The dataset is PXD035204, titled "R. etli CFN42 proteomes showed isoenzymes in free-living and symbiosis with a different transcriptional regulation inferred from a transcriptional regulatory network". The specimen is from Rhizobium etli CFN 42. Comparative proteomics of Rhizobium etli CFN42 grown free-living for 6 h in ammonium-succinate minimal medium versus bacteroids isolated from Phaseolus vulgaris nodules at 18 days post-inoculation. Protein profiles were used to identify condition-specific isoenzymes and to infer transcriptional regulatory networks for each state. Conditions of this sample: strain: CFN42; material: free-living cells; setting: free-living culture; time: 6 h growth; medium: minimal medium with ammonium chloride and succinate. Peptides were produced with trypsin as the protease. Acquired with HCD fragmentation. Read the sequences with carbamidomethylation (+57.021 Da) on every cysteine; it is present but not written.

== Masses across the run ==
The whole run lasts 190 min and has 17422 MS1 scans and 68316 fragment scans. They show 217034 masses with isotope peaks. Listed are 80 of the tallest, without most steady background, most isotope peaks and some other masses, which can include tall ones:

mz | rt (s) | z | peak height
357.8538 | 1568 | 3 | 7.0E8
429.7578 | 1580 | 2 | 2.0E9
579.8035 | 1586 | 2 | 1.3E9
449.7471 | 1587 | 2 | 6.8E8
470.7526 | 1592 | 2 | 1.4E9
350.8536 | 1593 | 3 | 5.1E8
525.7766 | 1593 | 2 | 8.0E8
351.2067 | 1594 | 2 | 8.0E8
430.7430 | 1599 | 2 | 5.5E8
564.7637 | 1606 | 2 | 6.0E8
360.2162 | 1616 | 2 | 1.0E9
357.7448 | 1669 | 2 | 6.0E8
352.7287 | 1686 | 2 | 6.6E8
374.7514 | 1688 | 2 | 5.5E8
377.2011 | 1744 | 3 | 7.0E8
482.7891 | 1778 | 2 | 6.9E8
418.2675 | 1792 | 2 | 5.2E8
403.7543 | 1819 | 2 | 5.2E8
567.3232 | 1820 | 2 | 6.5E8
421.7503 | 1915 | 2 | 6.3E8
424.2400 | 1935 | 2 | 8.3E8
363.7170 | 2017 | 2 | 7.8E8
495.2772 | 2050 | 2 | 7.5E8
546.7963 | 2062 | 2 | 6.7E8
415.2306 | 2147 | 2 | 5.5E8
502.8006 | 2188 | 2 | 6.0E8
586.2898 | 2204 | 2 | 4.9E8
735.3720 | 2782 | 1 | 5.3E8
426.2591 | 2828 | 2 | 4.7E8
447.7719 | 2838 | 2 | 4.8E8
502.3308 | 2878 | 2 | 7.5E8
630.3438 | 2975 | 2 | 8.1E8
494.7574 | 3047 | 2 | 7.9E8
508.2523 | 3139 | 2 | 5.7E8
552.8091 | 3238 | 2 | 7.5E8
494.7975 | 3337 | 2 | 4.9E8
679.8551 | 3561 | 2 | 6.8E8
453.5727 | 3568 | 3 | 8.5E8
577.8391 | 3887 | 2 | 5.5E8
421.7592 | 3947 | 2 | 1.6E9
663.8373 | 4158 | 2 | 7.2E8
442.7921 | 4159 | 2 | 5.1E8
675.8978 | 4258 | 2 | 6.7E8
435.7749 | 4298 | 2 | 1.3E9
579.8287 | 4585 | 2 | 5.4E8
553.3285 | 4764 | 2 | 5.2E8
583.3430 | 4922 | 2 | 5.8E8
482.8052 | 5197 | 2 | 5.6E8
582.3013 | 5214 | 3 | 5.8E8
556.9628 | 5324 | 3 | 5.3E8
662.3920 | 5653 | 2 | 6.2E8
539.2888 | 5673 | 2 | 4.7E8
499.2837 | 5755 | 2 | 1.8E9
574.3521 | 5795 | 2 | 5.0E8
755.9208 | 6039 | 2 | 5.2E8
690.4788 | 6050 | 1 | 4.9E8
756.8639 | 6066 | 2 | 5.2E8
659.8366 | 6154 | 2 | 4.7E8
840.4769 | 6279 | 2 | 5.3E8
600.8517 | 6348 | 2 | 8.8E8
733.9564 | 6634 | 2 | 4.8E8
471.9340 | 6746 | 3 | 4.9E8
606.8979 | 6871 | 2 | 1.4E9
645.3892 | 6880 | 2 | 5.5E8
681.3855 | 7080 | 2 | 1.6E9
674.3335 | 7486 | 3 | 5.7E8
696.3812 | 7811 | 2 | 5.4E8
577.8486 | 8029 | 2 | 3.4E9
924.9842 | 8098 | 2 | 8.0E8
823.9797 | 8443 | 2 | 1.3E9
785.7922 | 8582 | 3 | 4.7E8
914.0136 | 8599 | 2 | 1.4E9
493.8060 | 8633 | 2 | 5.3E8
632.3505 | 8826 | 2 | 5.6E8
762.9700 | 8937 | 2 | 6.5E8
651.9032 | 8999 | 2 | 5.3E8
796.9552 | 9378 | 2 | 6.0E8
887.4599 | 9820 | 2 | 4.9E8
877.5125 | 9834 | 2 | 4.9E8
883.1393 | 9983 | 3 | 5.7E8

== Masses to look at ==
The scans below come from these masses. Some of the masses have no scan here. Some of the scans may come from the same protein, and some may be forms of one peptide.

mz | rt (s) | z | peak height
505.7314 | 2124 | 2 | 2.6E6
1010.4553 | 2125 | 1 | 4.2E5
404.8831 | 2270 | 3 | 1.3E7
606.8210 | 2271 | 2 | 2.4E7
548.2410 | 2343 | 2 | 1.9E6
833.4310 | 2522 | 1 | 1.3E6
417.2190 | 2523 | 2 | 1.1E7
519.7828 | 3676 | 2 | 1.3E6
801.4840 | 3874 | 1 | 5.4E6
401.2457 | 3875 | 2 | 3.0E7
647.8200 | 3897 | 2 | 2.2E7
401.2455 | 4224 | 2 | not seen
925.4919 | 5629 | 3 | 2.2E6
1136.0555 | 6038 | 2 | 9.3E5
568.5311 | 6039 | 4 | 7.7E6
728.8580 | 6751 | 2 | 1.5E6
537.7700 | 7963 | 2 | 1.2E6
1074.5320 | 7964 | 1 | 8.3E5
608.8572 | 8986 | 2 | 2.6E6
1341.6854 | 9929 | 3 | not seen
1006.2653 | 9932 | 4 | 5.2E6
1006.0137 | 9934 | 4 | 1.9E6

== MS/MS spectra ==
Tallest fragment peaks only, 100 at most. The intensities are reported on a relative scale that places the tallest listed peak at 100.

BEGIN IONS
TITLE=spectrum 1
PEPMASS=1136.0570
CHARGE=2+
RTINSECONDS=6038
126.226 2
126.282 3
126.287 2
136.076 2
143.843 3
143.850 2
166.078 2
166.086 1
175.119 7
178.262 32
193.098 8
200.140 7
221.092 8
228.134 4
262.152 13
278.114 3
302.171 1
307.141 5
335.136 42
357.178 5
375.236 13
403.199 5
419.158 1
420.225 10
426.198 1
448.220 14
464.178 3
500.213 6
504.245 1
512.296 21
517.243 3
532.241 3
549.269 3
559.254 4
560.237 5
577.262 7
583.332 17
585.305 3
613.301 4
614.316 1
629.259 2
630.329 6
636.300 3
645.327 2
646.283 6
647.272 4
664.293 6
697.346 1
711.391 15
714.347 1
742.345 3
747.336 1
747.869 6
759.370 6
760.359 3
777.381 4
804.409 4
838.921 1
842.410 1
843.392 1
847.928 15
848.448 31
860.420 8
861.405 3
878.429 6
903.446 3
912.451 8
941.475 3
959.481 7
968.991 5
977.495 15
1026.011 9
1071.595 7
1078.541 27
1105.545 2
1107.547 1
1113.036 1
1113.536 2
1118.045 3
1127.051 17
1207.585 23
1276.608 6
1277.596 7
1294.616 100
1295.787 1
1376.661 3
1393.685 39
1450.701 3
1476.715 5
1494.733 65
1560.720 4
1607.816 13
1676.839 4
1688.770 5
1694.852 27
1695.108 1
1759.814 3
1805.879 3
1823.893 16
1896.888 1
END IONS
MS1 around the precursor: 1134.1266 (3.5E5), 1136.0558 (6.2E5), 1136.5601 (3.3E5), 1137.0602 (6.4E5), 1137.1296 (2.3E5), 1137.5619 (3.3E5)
Top candidate: GYNIESLTVSETEHQAHLSR
Reliability: 99%
Assigned peaks:
- immonium Y, 136.076
- y1, 175.119
- a2, 193.098
- internal NI-CO, 200.140
- b2, 221.092
- internal NI, 228.134
- y2, 262.152
- internal YN, 278.114
- internal SLT, 302.171
- a3, 307.141
- b3, 335.136
- internal NIE, 357.178
- y3, 375.236
- a4, 420.225
- b4, 448.220
- y4, 512.296
- a5, 549.269
- b5-H2O, 559.254
- b5-NH3, 560.237
- b5, 577.262
- y5, 583.332
- a6, 636.300
- b6-H2O, 646.283
- b6-NH3, 647.272
- b6, 664.293
- y12^2, 697.346
- y6, 711.391
- y13^2, 747.869
- b7-H2O, 759.370
- b7-NH3, 760.359
- b7, 777.381
- y14^2, 804.409
- y15-H2O^2, 838.921
- y15^2, 847.928
- y7, 848.448
- b8-H2O, 860.420
- b8-NH3, 861.405
- b8, 878.429
- y16-H2O^2, 903.446
- y16^2, 912.451
- b9-H2O, 959.481
- y17^2, 968.991
- b9, 977.495
- y18^2, 1026.011
- y9, 1078.541
- y19^2, 1107.547
- prec-H2O^2, 1127.051
- y10, 1207.585
- b12-H2O, 1276.608
- b12-NH3, 1277.596
- b12, 1294.616
- y12-NH3, 1376.661
- y12, 1393.685
- y13-H2O, 1476.715
- y13, 1494.733
- b14, 1560.720
- y14, 1607.816
- y15-H2O, 1676.839
- b15, 1688.770
- y15, 1694.852
- b16, 1759.814
- y16-H2O, 1805.879
- y16, 1823.893
- b17, 1896.888

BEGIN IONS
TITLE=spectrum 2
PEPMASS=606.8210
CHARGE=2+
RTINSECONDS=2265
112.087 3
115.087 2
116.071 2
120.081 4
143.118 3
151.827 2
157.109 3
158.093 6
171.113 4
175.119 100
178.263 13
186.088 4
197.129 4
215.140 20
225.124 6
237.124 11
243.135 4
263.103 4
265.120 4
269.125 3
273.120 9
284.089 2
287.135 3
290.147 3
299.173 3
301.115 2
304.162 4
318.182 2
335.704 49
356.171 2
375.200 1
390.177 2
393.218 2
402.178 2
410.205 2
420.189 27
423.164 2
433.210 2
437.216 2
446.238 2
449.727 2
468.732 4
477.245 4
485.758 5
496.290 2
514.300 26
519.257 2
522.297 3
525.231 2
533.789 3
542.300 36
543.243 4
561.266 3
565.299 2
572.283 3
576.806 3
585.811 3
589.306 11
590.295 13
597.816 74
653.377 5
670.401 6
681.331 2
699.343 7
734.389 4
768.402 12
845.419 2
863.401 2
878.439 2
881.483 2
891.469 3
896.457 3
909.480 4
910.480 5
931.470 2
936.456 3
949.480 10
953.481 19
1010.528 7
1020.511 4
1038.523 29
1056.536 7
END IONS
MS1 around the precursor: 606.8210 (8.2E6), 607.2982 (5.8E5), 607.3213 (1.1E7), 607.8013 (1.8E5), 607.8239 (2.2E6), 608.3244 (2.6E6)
Top candidate: ELGQDRPIER
Reliability: 99%
Assigned peaks:
- immonium R-NH3, 112.087
- internal LG-CO, 143.118
- y1-H2O, 157.109
- y1-NH3, 158.093
- internal LG, 171.113
- y1, 175.119
- internal GQ, 186.088
- a2, 215.140
- b2-H2O, 225.124
- b2, 243.135
- y2-NH3, 287.135
- internal LGQ, 299.173
- internal GQD, 301.115
- y2, 304.162
- y5^2, 335.704
- y6^2, 393.218
- b4-H2O, 410.205
- b8-H2O^2, 446.238
- y8-NH3^2, 477.245
- y8^2, 485.758
- y4-H2O, 496.290
- y4, 514.300
- b5-H2O, 525.231
- y9-NH3^2, 533.789
- y9^2, 542.300
- b5, 543.243
- prec-H2O^2, 597.816
- y5-NH3, 653.377
- y5, 670.401
- b6-H2O, 681.331
- b6, 699.343
- y6-NH3, 768.402
- a8, 881.483
- b8-H2O, 891.469
- y7-NH3, 896.457
- b8, 909.480
- y8-NH3, 953.481
- a9, 1010.528
- b9-H2O, 1020.511
- b9, 1038.523

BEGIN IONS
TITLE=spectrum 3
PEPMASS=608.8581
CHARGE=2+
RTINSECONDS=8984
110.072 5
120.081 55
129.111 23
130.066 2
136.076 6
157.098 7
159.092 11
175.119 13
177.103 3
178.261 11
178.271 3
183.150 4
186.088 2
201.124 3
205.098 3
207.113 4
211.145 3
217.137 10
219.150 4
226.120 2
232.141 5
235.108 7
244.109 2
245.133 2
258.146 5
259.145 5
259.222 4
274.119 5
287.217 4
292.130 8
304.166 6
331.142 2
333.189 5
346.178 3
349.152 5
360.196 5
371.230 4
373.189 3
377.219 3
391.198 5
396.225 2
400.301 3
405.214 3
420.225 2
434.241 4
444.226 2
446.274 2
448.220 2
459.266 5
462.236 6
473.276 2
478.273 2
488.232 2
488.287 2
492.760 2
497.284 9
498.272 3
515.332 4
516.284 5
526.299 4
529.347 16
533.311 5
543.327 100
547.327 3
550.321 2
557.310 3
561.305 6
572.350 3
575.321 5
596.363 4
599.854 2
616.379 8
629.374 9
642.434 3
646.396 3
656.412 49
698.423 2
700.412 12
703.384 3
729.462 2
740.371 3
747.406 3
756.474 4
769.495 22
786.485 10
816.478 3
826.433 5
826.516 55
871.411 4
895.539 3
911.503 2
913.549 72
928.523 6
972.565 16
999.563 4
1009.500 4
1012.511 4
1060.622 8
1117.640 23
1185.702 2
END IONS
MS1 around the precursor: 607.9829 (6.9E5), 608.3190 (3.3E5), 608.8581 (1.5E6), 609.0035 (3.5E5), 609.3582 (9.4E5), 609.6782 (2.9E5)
Top candidate: VGFSGLLPLGTR
Reliability: 99%
Assigned peaks:
- immonium F, 120.081
- b2, 157.098
- y1, 175.119
- internal GF-CO, 177.103
- internal LP-CO, 183.150
- internal GF, 205.098
- internal FS-CO, 207.113
- internal LP, 211.145
- internal FS, 235.108
- internal SGL, 258.146
- internal GFS-H2O, 274.119
- internal GFS, 292.130
- b3, 304.166
- y3, 333.189
- internal GFSG, 349.152
- internal SGLL, 371.230
- b4-H2O, 373.189
- b4, 391.198
- internal FSGL, 405.214
- a5, 420.225
- y4, 446.274
- b5, 448.220
- y5-NH3, 526.299
- a6, 533.311
- y5, 543.327
- y11-H2O^2, 550.321
- b6, 561.305
- prec-H2O^2, 599.854
- y6, 656.412
- y7, 769.495
- y8, 826.516
- y9-H2O, 895.539
- y9, 913.549
- y10, 1060.622
- y11, 1117.640

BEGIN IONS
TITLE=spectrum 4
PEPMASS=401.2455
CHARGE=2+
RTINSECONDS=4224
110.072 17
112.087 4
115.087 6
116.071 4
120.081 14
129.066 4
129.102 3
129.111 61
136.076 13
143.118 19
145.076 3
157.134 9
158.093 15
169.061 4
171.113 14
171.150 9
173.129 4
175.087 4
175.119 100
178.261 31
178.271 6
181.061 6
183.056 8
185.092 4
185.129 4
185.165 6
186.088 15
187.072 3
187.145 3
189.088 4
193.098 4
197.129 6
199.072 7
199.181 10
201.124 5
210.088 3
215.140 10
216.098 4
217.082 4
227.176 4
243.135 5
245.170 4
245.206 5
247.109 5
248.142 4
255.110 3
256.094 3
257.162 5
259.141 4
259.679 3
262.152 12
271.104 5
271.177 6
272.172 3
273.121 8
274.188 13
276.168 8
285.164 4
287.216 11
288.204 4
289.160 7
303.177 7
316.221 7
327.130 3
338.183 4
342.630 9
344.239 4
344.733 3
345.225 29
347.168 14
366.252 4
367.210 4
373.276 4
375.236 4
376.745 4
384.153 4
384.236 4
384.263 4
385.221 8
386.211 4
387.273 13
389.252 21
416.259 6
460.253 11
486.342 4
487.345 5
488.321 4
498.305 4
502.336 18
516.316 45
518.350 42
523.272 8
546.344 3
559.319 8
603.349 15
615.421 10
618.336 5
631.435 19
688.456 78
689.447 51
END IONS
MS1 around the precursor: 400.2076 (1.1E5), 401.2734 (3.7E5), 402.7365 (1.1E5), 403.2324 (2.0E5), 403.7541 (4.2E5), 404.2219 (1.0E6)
Top candidate: VVDLTVR
Reliability: 75%
Competing matches: other (25%)
Assigned peaks:
- immonium R-NH3, 112.087
- y1-NH3, 158.093
- a2, 171.150
- y1, 175.119
- y2-NH3, 257.162
- y2, 274.188
- y3, 375.236
- y4, 488.321
- y5, 603.349

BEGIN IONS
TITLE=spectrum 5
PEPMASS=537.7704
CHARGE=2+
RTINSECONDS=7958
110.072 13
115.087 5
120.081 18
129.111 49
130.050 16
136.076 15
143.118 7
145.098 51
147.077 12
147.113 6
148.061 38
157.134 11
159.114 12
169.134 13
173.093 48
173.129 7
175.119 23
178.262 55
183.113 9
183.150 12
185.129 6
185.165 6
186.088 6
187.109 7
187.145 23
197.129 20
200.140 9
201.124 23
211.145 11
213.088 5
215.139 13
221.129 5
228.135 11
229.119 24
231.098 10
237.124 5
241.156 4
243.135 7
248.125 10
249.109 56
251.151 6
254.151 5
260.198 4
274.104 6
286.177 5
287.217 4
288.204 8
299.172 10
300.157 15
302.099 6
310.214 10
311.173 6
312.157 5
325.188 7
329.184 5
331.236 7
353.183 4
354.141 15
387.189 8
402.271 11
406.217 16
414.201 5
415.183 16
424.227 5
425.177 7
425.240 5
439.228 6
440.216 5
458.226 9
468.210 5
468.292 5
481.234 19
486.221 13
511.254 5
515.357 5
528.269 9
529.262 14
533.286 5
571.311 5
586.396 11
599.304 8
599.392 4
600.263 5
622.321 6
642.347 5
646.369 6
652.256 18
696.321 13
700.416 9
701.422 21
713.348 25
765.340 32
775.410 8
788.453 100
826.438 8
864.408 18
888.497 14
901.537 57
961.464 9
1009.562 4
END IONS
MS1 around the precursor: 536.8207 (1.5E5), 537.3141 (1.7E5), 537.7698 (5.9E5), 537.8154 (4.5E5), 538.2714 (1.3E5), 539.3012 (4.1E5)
Top candidate: LDADLANITQ(+0.98)
Reliability: 99%
Assigned peaks:
- y1-H2O, 130.050
- y1, 148.061
- a2, 201.124
- b2, 229.119
- y2-H2O, 231.098
- y2, 249.109
- internal LAN, 299.172
- b3, 300.157
- internal DAD, 302.099
- internal NIT-H2O, 311.173
- internal NIT, 329.184
- a4, 387.189
- internal DLAN, 414.201
- b4, 415.183
- y4-H2O, 458.226
- b5, 528.269
- prec-NH3^2, 529.262
- a6, 571.311
- b6, 599.304
- y6-H2O, 642.347
- b7-NH3, 696.321
- b7, 713.348
- b8, 826.438

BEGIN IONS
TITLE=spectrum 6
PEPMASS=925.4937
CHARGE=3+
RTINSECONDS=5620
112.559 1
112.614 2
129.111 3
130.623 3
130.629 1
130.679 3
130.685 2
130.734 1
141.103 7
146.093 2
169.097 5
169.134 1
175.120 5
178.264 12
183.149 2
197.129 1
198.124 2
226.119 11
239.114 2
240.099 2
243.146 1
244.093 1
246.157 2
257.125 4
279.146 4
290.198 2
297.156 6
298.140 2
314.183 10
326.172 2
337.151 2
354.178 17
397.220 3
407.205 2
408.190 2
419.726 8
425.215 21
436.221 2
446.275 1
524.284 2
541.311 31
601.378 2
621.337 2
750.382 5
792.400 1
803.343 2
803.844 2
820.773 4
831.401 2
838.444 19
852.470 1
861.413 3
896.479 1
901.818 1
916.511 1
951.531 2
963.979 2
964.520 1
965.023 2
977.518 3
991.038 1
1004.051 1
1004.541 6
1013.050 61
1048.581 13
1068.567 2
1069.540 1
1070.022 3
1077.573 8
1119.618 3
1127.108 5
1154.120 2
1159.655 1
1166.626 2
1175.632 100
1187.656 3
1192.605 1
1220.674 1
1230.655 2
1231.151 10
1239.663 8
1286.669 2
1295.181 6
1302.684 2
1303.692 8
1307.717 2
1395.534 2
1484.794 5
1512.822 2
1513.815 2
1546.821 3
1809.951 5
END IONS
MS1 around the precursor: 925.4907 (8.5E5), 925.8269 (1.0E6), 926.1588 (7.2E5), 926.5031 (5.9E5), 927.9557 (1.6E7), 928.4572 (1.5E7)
Top candidate: APQQPVEPPQRPAASTAPIPAEPPTAR
Reliability: 99%
Assigned peaks:
- a2, 141.103
- b2, 169.097
- internal PV-CO, 169.134
- y1, 175.120
- internal PV, 197.129
- internal PQ-CO, 198.124
- internal PQ, 226.119
- y2, 246.157
- internal QQ, 257.125
- b3-H2O, 279.146
- b3, 297.156
- internal PAE, 298.140
- internal PVE, 326.172
- internal PQQ, 354.178
- a4, 397.220
- b4-H2O, 407.205
- b4-NH3, 408.190
- y8^2, 419.726
- b4, 425.215
- y5-NH3, 524.284
- y5, 541.311
- b6, 621.337
- b7, 750.382
- y8, 838.444
- y26^3, 901.818
- y9, 951.531
- y19^2, 964.520
- y19^2+i, 965.023
- y20-H2O^2, 1004.051
- y20-NH3^2, 1004.541
- y20^2, 1013.050
- y10, 1048.581
- y21-H2O^2, 1068.567
- y21^2, 1077.573
- y11, 1119.618
- y22^2, 1127.108
- y23-H2O^2, 1166.626
- y23^2, 1175.632
- y12, 1220.674
- y24-H2O^2, 1230.655
- y24-NH3^2, 1231.151
- y24^2, 1239.663
- y25-NH3^2, 1295.181
- y25^2, 1303.692
- y16, 1546.821

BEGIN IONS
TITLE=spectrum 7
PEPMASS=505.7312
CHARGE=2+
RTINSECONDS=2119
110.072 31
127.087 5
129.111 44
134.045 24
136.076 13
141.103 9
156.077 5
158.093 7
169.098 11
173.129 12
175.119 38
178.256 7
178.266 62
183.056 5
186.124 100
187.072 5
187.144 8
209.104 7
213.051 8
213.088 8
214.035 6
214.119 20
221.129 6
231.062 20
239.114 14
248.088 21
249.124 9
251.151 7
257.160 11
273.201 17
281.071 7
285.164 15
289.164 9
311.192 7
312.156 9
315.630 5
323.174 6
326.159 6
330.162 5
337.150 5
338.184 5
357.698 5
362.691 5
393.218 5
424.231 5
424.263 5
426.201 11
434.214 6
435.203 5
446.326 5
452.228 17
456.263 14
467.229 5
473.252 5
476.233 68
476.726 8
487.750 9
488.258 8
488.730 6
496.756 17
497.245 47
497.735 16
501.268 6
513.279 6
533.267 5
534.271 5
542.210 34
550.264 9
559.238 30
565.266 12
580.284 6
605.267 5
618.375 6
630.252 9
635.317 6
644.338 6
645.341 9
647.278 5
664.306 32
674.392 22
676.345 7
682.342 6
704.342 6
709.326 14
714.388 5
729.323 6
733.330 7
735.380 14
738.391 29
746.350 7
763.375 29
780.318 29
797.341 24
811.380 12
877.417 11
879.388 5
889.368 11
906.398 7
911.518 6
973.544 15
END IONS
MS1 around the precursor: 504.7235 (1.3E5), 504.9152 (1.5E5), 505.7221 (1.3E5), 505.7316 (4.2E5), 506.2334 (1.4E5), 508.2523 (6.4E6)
Top candidate: NVTHPDVND
Reliability: 90%
Assigned peaks:
- immonium H, 110.072
- y1, 134.045
- a2, 186.124
- b2, 214.119
- y2-NH3, 231.062
- y2, 248.088
- internal PDV, 312.156
- internal VTH, 338.184
- a4, 424.231
- internal PDVN, 426.201
- b4-H2O, 434.214
- b4-NH3, 435.203
- b4, 452.228
- y5-NH3, 542.210
- y5, 559.238
- b6-NH3, 647.278
- b6, 664.306
- a7, 735.380
- b7-NH3, 746.350
- b7, 763.375
- y7-NH3, 780.318
- y7, 797.341
- b8, 877.417
- y8-NH3, 879.388

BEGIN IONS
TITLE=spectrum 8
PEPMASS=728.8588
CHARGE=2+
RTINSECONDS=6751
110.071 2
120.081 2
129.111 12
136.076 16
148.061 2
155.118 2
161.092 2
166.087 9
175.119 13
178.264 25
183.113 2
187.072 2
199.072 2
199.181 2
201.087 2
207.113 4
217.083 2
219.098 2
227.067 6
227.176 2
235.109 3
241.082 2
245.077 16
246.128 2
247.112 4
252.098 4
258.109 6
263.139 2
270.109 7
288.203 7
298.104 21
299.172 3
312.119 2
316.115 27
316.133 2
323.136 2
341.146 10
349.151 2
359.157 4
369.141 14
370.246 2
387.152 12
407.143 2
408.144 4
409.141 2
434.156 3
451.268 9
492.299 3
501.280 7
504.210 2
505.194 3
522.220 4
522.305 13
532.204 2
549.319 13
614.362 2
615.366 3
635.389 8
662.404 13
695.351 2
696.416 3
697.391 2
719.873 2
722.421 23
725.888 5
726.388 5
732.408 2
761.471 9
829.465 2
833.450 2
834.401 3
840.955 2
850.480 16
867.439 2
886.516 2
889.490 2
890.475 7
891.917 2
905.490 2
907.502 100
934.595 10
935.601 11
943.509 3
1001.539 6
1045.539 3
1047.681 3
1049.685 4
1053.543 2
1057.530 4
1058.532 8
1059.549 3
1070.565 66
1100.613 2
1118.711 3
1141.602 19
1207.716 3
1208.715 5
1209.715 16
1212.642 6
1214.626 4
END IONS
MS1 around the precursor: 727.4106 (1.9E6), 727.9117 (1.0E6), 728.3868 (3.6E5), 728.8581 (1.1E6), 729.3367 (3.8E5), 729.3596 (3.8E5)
Top candidate: EDAAYGQSLAYLR
Reliability: 99%
Assigned peaks:
- immonium Y, 136.076
- y1, 175.119
- internal DA, 187.072
- internal AY-CO, 207.113
- a2, 217.083
- b2-H2O, 227.067
- internal AY, 235.109
- b2, 245.077
- internal DAA, 258.109
- y2, 288.203
- b3-H2O, 298.104
- b3, 316.115
- internal YGQ, 349.151
- a4, 359.157
- b4-H2O, 369.141
- b4, 387.152
- y3, 451.268
- y4, 522.305
- b5-H2O, 532.204
- y5, 635.389
- y6, 722.421
- y7-NH3, 833.450
- y7, 850.480
- y8-H2O, 889.490
- y8-NH3, 890.475
- y8, 907.502
- y9-NH3, 1053.543
- y9, 1070.565
- y10, 1141.602
- y11, 1212.642

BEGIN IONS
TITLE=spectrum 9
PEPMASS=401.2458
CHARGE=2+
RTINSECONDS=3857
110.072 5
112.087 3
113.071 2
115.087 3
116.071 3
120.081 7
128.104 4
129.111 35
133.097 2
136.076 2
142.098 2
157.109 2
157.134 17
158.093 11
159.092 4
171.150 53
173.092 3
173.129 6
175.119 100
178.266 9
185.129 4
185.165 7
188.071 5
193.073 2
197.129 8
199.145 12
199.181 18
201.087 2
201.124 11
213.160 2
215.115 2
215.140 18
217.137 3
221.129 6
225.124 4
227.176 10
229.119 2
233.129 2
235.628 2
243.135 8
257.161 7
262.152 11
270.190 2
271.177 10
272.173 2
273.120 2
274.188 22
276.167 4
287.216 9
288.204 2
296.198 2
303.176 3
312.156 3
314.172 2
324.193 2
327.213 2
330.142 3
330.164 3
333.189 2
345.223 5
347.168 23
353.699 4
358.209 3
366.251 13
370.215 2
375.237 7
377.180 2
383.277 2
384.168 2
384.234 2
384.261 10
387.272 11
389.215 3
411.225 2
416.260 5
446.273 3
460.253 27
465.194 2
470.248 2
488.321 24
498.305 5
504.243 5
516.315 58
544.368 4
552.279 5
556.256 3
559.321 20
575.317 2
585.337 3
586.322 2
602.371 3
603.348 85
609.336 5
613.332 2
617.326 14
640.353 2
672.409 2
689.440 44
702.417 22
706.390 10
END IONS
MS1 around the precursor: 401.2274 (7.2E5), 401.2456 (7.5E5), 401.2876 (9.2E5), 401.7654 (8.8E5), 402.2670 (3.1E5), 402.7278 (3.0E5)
Top candidate: VVDLTVR
Reliability: 95%
Assigned peaks:
- immonium R-NH3, 112.087
- y1-H2O, 157.109
- y1-NH3, 158.093
- a2, 171.150
- y1, 175.119
- b2, 199.145
- y2-NH3, 257.161
- y2, 274.188
- b3, 314.172
- y3-NH3, 358.209
- y3, 375.237
- y4, 488.321
- y5-H2O, 585.337
- y5-NH3, 586.322
- y5, 603.348
- y6, 702.417

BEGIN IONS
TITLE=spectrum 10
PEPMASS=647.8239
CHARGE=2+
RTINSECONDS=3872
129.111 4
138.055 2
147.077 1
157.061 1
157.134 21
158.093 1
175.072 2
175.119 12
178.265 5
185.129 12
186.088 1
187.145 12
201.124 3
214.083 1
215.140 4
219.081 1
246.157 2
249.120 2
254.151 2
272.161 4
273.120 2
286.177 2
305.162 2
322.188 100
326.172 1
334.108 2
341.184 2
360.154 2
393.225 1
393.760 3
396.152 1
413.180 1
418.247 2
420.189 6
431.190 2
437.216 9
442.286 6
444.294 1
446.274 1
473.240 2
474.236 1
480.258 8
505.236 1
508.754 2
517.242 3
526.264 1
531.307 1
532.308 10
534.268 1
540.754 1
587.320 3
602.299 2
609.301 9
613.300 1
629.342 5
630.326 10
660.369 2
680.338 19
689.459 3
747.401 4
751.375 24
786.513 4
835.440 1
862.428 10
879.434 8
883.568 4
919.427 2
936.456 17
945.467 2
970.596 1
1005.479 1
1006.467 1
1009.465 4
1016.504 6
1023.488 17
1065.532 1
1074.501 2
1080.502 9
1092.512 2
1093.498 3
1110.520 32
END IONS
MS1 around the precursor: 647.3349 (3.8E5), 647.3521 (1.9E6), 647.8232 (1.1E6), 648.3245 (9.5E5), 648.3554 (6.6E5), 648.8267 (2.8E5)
Top candidate: ALSSGQAAESFAR
Reliability: 99%
Assigned peaks:
- internal SS-CO, 147.077
- internal SS-H2O, 157.061
- a2, 157.134
- y1-NH3, 158.093
- internal SS, 175.072
- y1, 175.119
- b2, 185.129
- internal GQ, 186.088
- internal LS, 201.124
- y2, 246.157
- b3-H2O, 254.151
- b3, 272.161
- internal SGQ, 273.120
- b4-H2O, 341.184
- internal SSGQ, 360.154
- y3, 393.225
- y4, 480.258
- b6-H2O, 526.264
- y5, 609.301
- y6, 680.338
- y7, 751.375
- y8, 879.434
- y9-NH3, 919.427
- y9, 936.456
- y10-H2O, 1005.479
- y10-NH3, 1006.467
- y10, 1023.488
- y11-H2O, 1092.512
- y11-NH3, 1093.498
- y11, 1110.520

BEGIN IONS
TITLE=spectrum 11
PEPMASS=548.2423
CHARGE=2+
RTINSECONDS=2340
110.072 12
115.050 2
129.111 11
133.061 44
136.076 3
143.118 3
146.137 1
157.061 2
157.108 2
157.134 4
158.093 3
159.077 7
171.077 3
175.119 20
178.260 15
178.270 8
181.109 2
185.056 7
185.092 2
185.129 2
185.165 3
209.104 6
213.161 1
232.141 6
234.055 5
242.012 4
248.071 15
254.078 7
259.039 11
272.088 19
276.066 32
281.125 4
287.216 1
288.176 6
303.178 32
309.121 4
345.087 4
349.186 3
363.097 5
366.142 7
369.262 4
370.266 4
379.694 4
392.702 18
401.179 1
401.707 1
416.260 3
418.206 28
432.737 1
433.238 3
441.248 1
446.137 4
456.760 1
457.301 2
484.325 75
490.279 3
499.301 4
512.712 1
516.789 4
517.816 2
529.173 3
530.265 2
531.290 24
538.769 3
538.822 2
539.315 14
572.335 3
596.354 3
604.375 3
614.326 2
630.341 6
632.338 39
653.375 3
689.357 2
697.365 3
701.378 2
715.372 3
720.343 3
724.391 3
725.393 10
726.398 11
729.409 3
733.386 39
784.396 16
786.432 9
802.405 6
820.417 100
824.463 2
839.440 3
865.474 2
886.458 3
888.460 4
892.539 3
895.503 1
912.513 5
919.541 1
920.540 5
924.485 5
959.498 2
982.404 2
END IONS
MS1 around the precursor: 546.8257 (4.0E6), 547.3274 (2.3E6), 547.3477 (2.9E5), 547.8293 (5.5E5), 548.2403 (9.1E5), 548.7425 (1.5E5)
Top candidate: DCSTTIDAGR
Reliability: 99%
Assigned peaks:
- y1-H2O, 157.108
- y1-NH3, 158.093
- y1, 175.119
- y2, 232.141
- a2, 248.071
- b2, 276.066
- y3, 303.178
- b3-H2O, 345.087
- b3, 363.097
- y4-NH3, 401.179
- y8-H2O^2, 401.707
- y4, 418.206
- b4-H2O, 446.137
- y5, 531.290
- y6-H2O, 614.326
- y6, 632.338
- y7-H2O, 715.372
- y7, 733.386
- y8-H2O, 802.405
- y8, 820.417

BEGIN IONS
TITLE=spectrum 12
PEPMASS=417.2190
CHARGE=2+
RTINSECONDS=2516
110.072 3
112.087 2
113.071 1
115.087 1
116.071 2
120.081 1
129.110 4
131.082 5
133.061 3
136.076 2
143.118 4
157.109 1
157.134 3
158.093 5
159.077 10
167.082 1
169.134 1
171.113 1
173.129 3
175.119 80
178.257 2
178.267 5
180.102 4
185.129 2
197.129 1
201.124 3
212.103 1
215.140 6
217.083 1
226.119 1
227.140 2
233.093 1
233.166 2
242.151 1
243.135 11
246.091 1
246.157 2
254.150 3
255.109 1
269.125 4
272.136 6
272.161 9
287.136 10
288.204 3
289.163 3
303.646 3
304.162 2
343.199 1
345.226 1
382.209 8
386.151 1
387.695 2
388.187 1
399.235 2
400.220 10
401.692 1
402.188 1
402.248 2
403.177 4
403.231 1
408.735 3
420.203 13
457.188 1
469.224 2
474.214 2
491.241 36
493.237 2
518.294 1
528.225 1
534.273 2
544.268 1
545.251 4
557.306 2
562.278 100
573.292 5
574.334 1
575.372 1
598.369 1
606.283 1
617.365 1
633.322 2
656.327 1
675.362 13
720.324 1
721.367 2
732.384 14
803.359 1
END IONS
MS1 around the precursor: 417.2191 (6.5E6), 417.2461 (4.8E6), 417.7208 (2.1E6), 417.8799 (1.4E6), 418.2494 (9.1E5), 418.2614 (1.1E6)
Top candidate: TGIAAMNR
Reliability: 99%
Assigned peaks:
- immonium R-NH3, 112.087
- a2, 131.082
- internal GI-CO, 143.118
- y1-H2O, 157.109
- internal IA-CO, 157.134
- y1-NH3, 158.093
- b2, 159.077
- internal GI, 171.113
- y1, 175.119
- internal IA, 185.129
- internal GIA, 242.151
- internal MN, 246.091
- b3-H2O, 254.150
- y2-NH3, 272.136
- b3, 272.161
- y2, 289.163
- b4, 343.199
- y3-NH3, 403.177
- y3, 420.203
- y4-NH3, 474.214
- y4, 491.241
- y5-NH3, 545.251
- y5, 562.278
- y6, 675.362
- y7, 732.384

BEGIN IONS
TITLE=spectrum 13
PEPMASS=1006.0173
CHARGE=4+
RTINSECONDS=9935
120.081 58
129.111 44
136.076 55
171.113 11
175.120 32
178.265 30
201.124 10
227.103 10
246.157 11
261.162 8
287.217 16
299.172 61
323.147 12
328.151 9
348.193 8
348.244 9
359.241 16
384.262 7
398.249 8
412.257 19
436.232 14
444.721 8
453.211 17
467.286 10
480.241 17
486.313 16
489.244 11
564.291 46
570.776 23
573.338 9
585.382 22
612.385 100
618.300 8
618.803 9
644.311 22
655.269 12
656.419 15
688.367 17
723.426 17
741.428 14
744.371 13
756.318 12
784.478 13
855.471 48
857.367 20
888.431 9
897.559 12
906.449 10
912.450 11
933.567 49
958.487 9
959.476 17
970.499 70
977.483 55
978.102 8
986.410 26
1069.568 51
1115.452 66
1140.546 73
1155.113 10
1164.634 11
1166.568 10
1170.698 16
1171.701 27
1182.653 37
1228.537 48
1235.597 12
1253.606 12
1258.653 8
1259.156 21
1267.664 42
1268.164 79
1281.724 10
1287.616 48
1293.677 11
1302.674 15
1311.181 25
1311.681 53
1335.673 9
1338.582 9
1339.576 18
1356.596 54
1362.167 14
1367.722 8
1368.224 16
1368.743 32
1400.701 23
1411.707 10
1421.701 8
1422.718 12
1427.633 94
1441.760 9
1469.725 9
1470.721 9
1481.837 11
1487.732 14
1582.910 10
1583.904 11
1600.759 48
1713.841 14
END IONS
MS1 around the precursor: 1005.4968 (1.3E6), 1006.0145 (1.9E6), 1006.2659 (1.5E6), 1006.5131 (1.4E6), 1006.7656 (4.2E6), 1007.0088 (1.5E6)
Top candidate: NAHLQPTGSAYFISPETTAVESHTLSVLVDNEPGVLAR
Reliability: 99%
Assigned peaks:
- immonium F, 120.081
- immonium Y, 136.076
- internal AV, 171.113
- y1, 175.120
- internal IS, 201.124
- internal PE, 227.103
- y2, 246.157
- internal FI, 261.162
- b3, 323.147
- internal PET, 328.151
- internal FIS, 348.193
- y3, 359.241
- b4, 436.232
- b9-H2O^2, 444.721
- internal VESH, 453.211
- b10-H2O^2, 480.241
- b10^2, 489.244
- b5, 564.291
- b11^2, 570.776
- y6, 612.385
- b12^2, 644.311
- y7, 741.428
- b14^2, 744.371
- y8, 855.471
- b9-H2O, 888.431
- b9, 906.449
- b10-H2O, 959.476
- y9, 970.499
- b10, 977.483
- y10, 1069.568
- b11, 1140.546
- y11-H2O, 1164.634
- y11, 1182.653
- y24-H2O^2, 1258.653
- y24-NH3^2, 1259.156
- y24^2, 1267.664
- y24^2+i, 1268.164
- y12, 1281.724
- b12, 1287.616
- y25-NH3^2, 1302.674
- y25^2, 1311.181
- y25^2+i, 1311.681
- b26-NH3^2, 1362.167
- y26^2, 1367.722
- y26^2+i, 1368.224
- y13, 1368.743
- b13, 1400.701
- b14-H2O, 1469.725
- b14-H2O+i, 1470.721
- y14, 1481.837
- b14, 1487.732
- b16, 1713.841

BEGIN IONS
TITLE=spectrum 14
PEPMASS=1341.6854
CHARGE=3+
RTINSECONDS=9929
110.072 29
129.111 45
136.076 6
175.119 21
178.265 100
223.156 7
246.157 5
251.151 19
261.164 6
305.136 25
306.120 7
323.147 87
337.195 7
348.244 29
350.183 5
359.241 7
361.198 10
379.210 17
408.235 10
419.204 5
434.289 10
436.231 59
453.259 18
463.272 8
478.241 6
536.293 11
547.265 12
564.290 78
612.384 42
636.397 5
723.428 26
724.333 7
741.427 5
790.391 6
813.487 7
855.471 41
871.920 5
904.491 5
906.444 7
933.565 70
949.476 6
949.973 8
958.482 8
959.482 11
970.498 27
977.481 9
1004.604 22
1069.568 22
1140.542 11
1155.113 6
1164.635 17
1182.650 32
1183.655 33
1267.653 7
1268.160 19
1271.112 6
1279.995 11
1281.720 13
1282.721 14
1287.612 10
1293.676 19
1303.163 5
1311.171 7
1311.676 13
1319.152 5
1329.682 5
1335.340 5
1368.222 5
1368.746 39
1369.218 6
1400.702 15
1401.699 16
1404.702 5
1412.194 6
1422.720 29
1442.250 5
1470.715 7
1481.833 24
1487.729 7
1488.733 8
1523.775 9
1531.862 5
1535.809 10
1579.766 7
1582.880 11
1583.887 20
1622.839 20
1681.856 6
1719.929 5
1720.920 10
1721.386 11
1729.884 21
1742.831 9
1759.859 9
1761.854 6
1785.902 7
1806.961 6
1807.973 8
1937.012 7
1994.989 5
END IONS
Top candidate: NAHLQPTGSAYFISPETTAVESHTLSVLVDNEPGVLAR isolated at M+2
Reliability: 99%
Assigned peaks:
- immonium H, 110.072
- immonium Y, 136.076
- y1, 175.119
- internal HL-CO, 223.156
- y2, 246.157
- internal HL, 251.151
- b3-H2O, 305.136
- b3-NH3, 306.120
- b3, 323.147
- y3, 359.241
- internal HLQ, 379.210
- a4, 408.235
- b4-NH3, 419.204
- b4, 436.231
- a5, 536.293
- b5-NH3, 547.265
- b5, 564.290
- y6, 612.384
- y7, 741.427
- y8, 855.471
- b9, 906.444
- y9, 970.498
- b10, 977.481
- y10, 1069.568
- b11, 1140.542
- y11-H2O, 1164.635
- y11, 1182.650
- y11+i, 1183.655
- y24^2, 1267.653
- y24^2+i, 1268.160
- y12, 1281.720
- y12+i, 1282.721
- b12, 1287.612
- y25^2, 1311.171
- y25^2+i, 1311.676
- prec-NH3^3, 1335.340
- y13, 1368.746
- b13, 1400.702
- b13+i, 1401.699
- b14-NH3, 1470.715
- y14, 1481.833
- b14, 1487.729
- b14+i, 1488.733
- y15, 1582.880
- y15+i, 1583.887
- y16, 1719.929
- y16+i, 1720.920
- y17, 1806.961
- y17+i, 1807.973

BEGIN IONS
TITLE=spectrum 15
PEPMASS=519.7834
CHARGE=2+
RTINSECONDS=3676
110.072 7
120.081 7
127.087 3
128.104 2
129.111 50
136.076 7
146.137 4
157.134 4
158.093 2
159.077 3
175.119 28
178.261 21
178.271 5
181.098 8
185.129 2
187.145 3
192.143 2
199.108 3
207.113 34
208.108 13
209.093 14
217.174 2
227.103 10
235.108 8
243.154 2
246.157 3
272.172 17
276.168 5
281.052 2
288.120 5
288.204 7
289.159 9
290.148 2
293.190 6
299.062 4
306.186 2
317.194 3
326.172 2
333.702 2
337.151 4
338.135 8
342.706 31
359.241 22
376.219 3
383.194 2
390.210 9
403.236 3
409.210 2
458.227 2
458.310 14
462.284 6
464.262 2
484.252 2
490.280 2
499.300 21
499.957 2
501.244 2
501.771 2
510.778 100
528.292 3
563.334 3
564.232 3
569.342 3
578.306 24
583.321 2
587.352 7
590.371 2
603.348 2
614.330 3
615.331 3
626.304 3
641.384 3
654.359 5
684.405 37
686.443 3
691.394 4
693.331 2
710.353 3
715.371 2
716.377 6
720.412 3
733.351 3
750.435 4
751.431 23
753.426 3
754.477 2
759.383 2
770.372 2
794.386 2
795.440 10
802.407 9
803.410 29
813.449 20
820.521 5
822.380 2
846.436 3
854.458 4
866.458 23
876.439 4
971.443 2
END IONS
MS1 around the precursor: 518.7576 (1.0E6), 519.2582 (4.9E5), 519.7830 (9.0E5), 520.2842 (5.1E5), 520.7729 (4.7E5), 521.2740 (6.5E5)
Top candidate: QPEPEVAIR
Reliability: 99%
Assigned peaks:
- y1-NH3, 158.093
- y1, 175.119
- b2-H2O, 208.108
- b2-NH3, 209.093
- y2, 288.204
- internal PEV, 326.172
- y6-H2O^2, 333.702
- b3-H2O, 337.151
- b3-NH3, 338.135
- y6^2, 342.706
- y3, 359.241
- y4, 458.310
- prec-H2O^2, 510.778
- b5-NH3, 564.232
- y5-H2O, 569.342
- y5, 587.352
- y6, 684.405
- b7-H2O, 733.351
- y7-H2O, 795.440
- y7, 813.449
- b8-H2O, 846.436

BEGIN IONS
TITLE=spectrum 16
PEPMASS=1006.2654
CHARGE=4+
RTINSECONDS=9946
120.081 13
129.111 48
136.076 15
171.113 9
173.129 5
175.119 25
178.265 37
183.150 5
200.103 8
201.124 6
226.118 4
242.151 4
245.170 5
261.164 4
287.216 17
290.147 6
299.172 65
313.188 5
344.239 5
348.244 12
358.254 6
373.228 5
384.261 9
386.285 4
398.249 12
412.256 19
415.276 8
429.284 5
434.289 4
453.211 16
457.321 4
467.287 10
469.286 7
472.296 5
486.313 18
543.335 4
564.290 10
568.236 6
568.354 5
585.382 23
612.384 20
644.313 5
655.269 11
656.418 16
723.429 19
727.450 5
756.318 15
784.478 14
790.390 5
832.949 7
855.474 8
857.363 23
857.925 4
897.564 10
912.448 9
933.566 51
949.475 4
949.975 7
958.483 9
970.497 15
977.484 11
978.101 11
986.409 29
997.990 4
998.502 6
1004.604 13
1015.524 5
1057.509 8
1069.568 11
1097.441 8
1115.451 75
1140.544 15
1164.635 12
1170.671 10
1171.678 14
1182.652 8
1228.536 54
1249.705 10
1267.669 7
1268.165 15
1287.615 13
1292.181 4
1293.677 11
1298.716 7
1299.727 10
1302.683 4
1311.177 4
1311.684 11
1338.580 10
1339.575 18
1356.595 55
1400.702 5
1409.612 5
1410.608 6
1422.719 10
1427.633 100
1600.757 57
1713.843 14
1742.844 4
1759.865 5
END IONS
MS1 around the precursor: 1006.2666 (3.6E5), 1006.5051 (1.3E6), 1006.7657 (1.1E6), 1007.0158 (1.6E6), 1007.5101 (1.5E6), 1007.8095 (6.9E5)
Top candidate: NAHLQPTGSAYFISPETTAVESHTLSVLVDNEPGVLAR isolated at M+1
Reliability: 90%
Assigned peaks:
- immonium F, 120.081
- immonium Y, 136.076
- y1, 175.119
- b5, 564.290
- y6, 612.384
- b12^2, 644.313
- y8, 855.474
- y9, 970.497
- b10, 977.484
- y28^3, 1015.524
- y10, 1069.568
- b11, 1140.544
- y11-H2O, 1164.635
- y11, 1182.652
- y24^2, 1267.669
- y24^2+i, 1268.165
- b12, 1287.615
- y25^2, 1311.177
- y25^2+i, 1311.684
- b13, 1400.702
- b16, 1713.843

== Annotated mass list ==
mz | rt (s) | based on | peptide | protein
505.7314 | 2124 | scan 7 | NVTHPDVND | Hypothetical conserved protein (Q2K9Y8)
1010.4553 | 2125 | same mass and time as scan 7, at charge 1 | NVTHPDVND | Hypothetical conserved protein (Q2K9Y8)
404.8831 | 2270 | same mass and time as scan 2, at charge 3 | ELGQDRPIER | ilvH
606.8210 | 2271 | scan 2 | ELGQDRPIER | ilvH
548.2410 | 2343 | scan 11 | DCSTTIDAGR | Hypothetical conserved protein (Q2K9Y8)
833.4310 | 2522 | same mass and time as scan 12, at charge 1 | TGIAAMNR | ilvH
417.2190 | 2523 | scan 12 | TGIAAMNR | ilvH
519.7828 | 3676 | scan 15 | QPEPEVAIR | Hypothetical conserved protein (Q2K9Y8)
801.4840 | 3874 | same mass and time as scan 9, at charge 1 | VVDLTVR | ilvH
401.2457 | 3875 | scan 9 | VVDLTVR | ilvH
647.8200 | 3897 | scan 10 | ALSSGQAAESFAR | deoA
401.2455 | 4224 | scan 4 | VVDLTVR (uncertain) | ilvH, if the peptide is right
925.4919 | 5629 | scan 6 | APQQPVEPPQRPAASTAPIPAEPPTAR | Hypothetical conserved protein (Q2K9Y8)
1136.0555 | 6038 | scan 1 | GYNIESLTVSETEHQAHLSR | ilvH
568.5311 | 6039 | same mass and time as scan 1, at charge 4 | GYNIESLTVSETEHQAHLSR | ilvH
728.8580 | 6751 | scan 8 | EDAAYGQSLAYLR | Hypothetical conserved protein (Q2K9Y8)
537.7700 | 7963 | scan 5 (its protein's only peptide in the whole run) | LDADLANITQ(+0.98) | azuPf (rests on one peptide)
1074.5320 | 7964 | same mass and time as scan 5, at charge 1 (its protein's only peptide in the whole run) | LDADLANITQ(+0.98) | azuPf (rests on one peptide)
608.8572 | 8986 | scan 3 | VGFSGLLPLGTR | deoA
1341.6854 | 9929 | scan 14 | NAHLQPTGSAYFISPETTAVESHTLSVLVDNEPGVLAR isolated at M+2 | ilvH
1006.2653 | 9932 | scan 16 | NAHLQPTGSAYFISPETTAVESHTLSVLVDNEPGVLAR isolated at M+1 | ilvH
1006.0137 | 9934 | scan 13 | NAHLQPTGSAYFISPETTAVESHTLSVLVDNEPGVLAR | ilvH

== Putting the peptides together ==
- Scans 1, 2, 9, 12, 13, 14 and 16: 5 peptides of Acetolactate synthase small subunit (ilvH, Q2K6H8). These scans cover residues 2-39, 48-67, 95-101, 104-113 and 178-185 of its 190 residues. Scan 4 may belong here too.
- Scans 3 and 10: 2 peptides of Thymidine phosphorylase (deoA, Q2KDR8). These scans cover residues 300-312 and 378-389 of its 435 residues.
- Scans 6, 7, 8, 11 and 15: 5 peptides of Hypothetical conserved protein (RHE_CH01545, Q2K9Y8). These scans cover residues 513-548, 568-577, 616-628 and 731-739 of its 739 residues.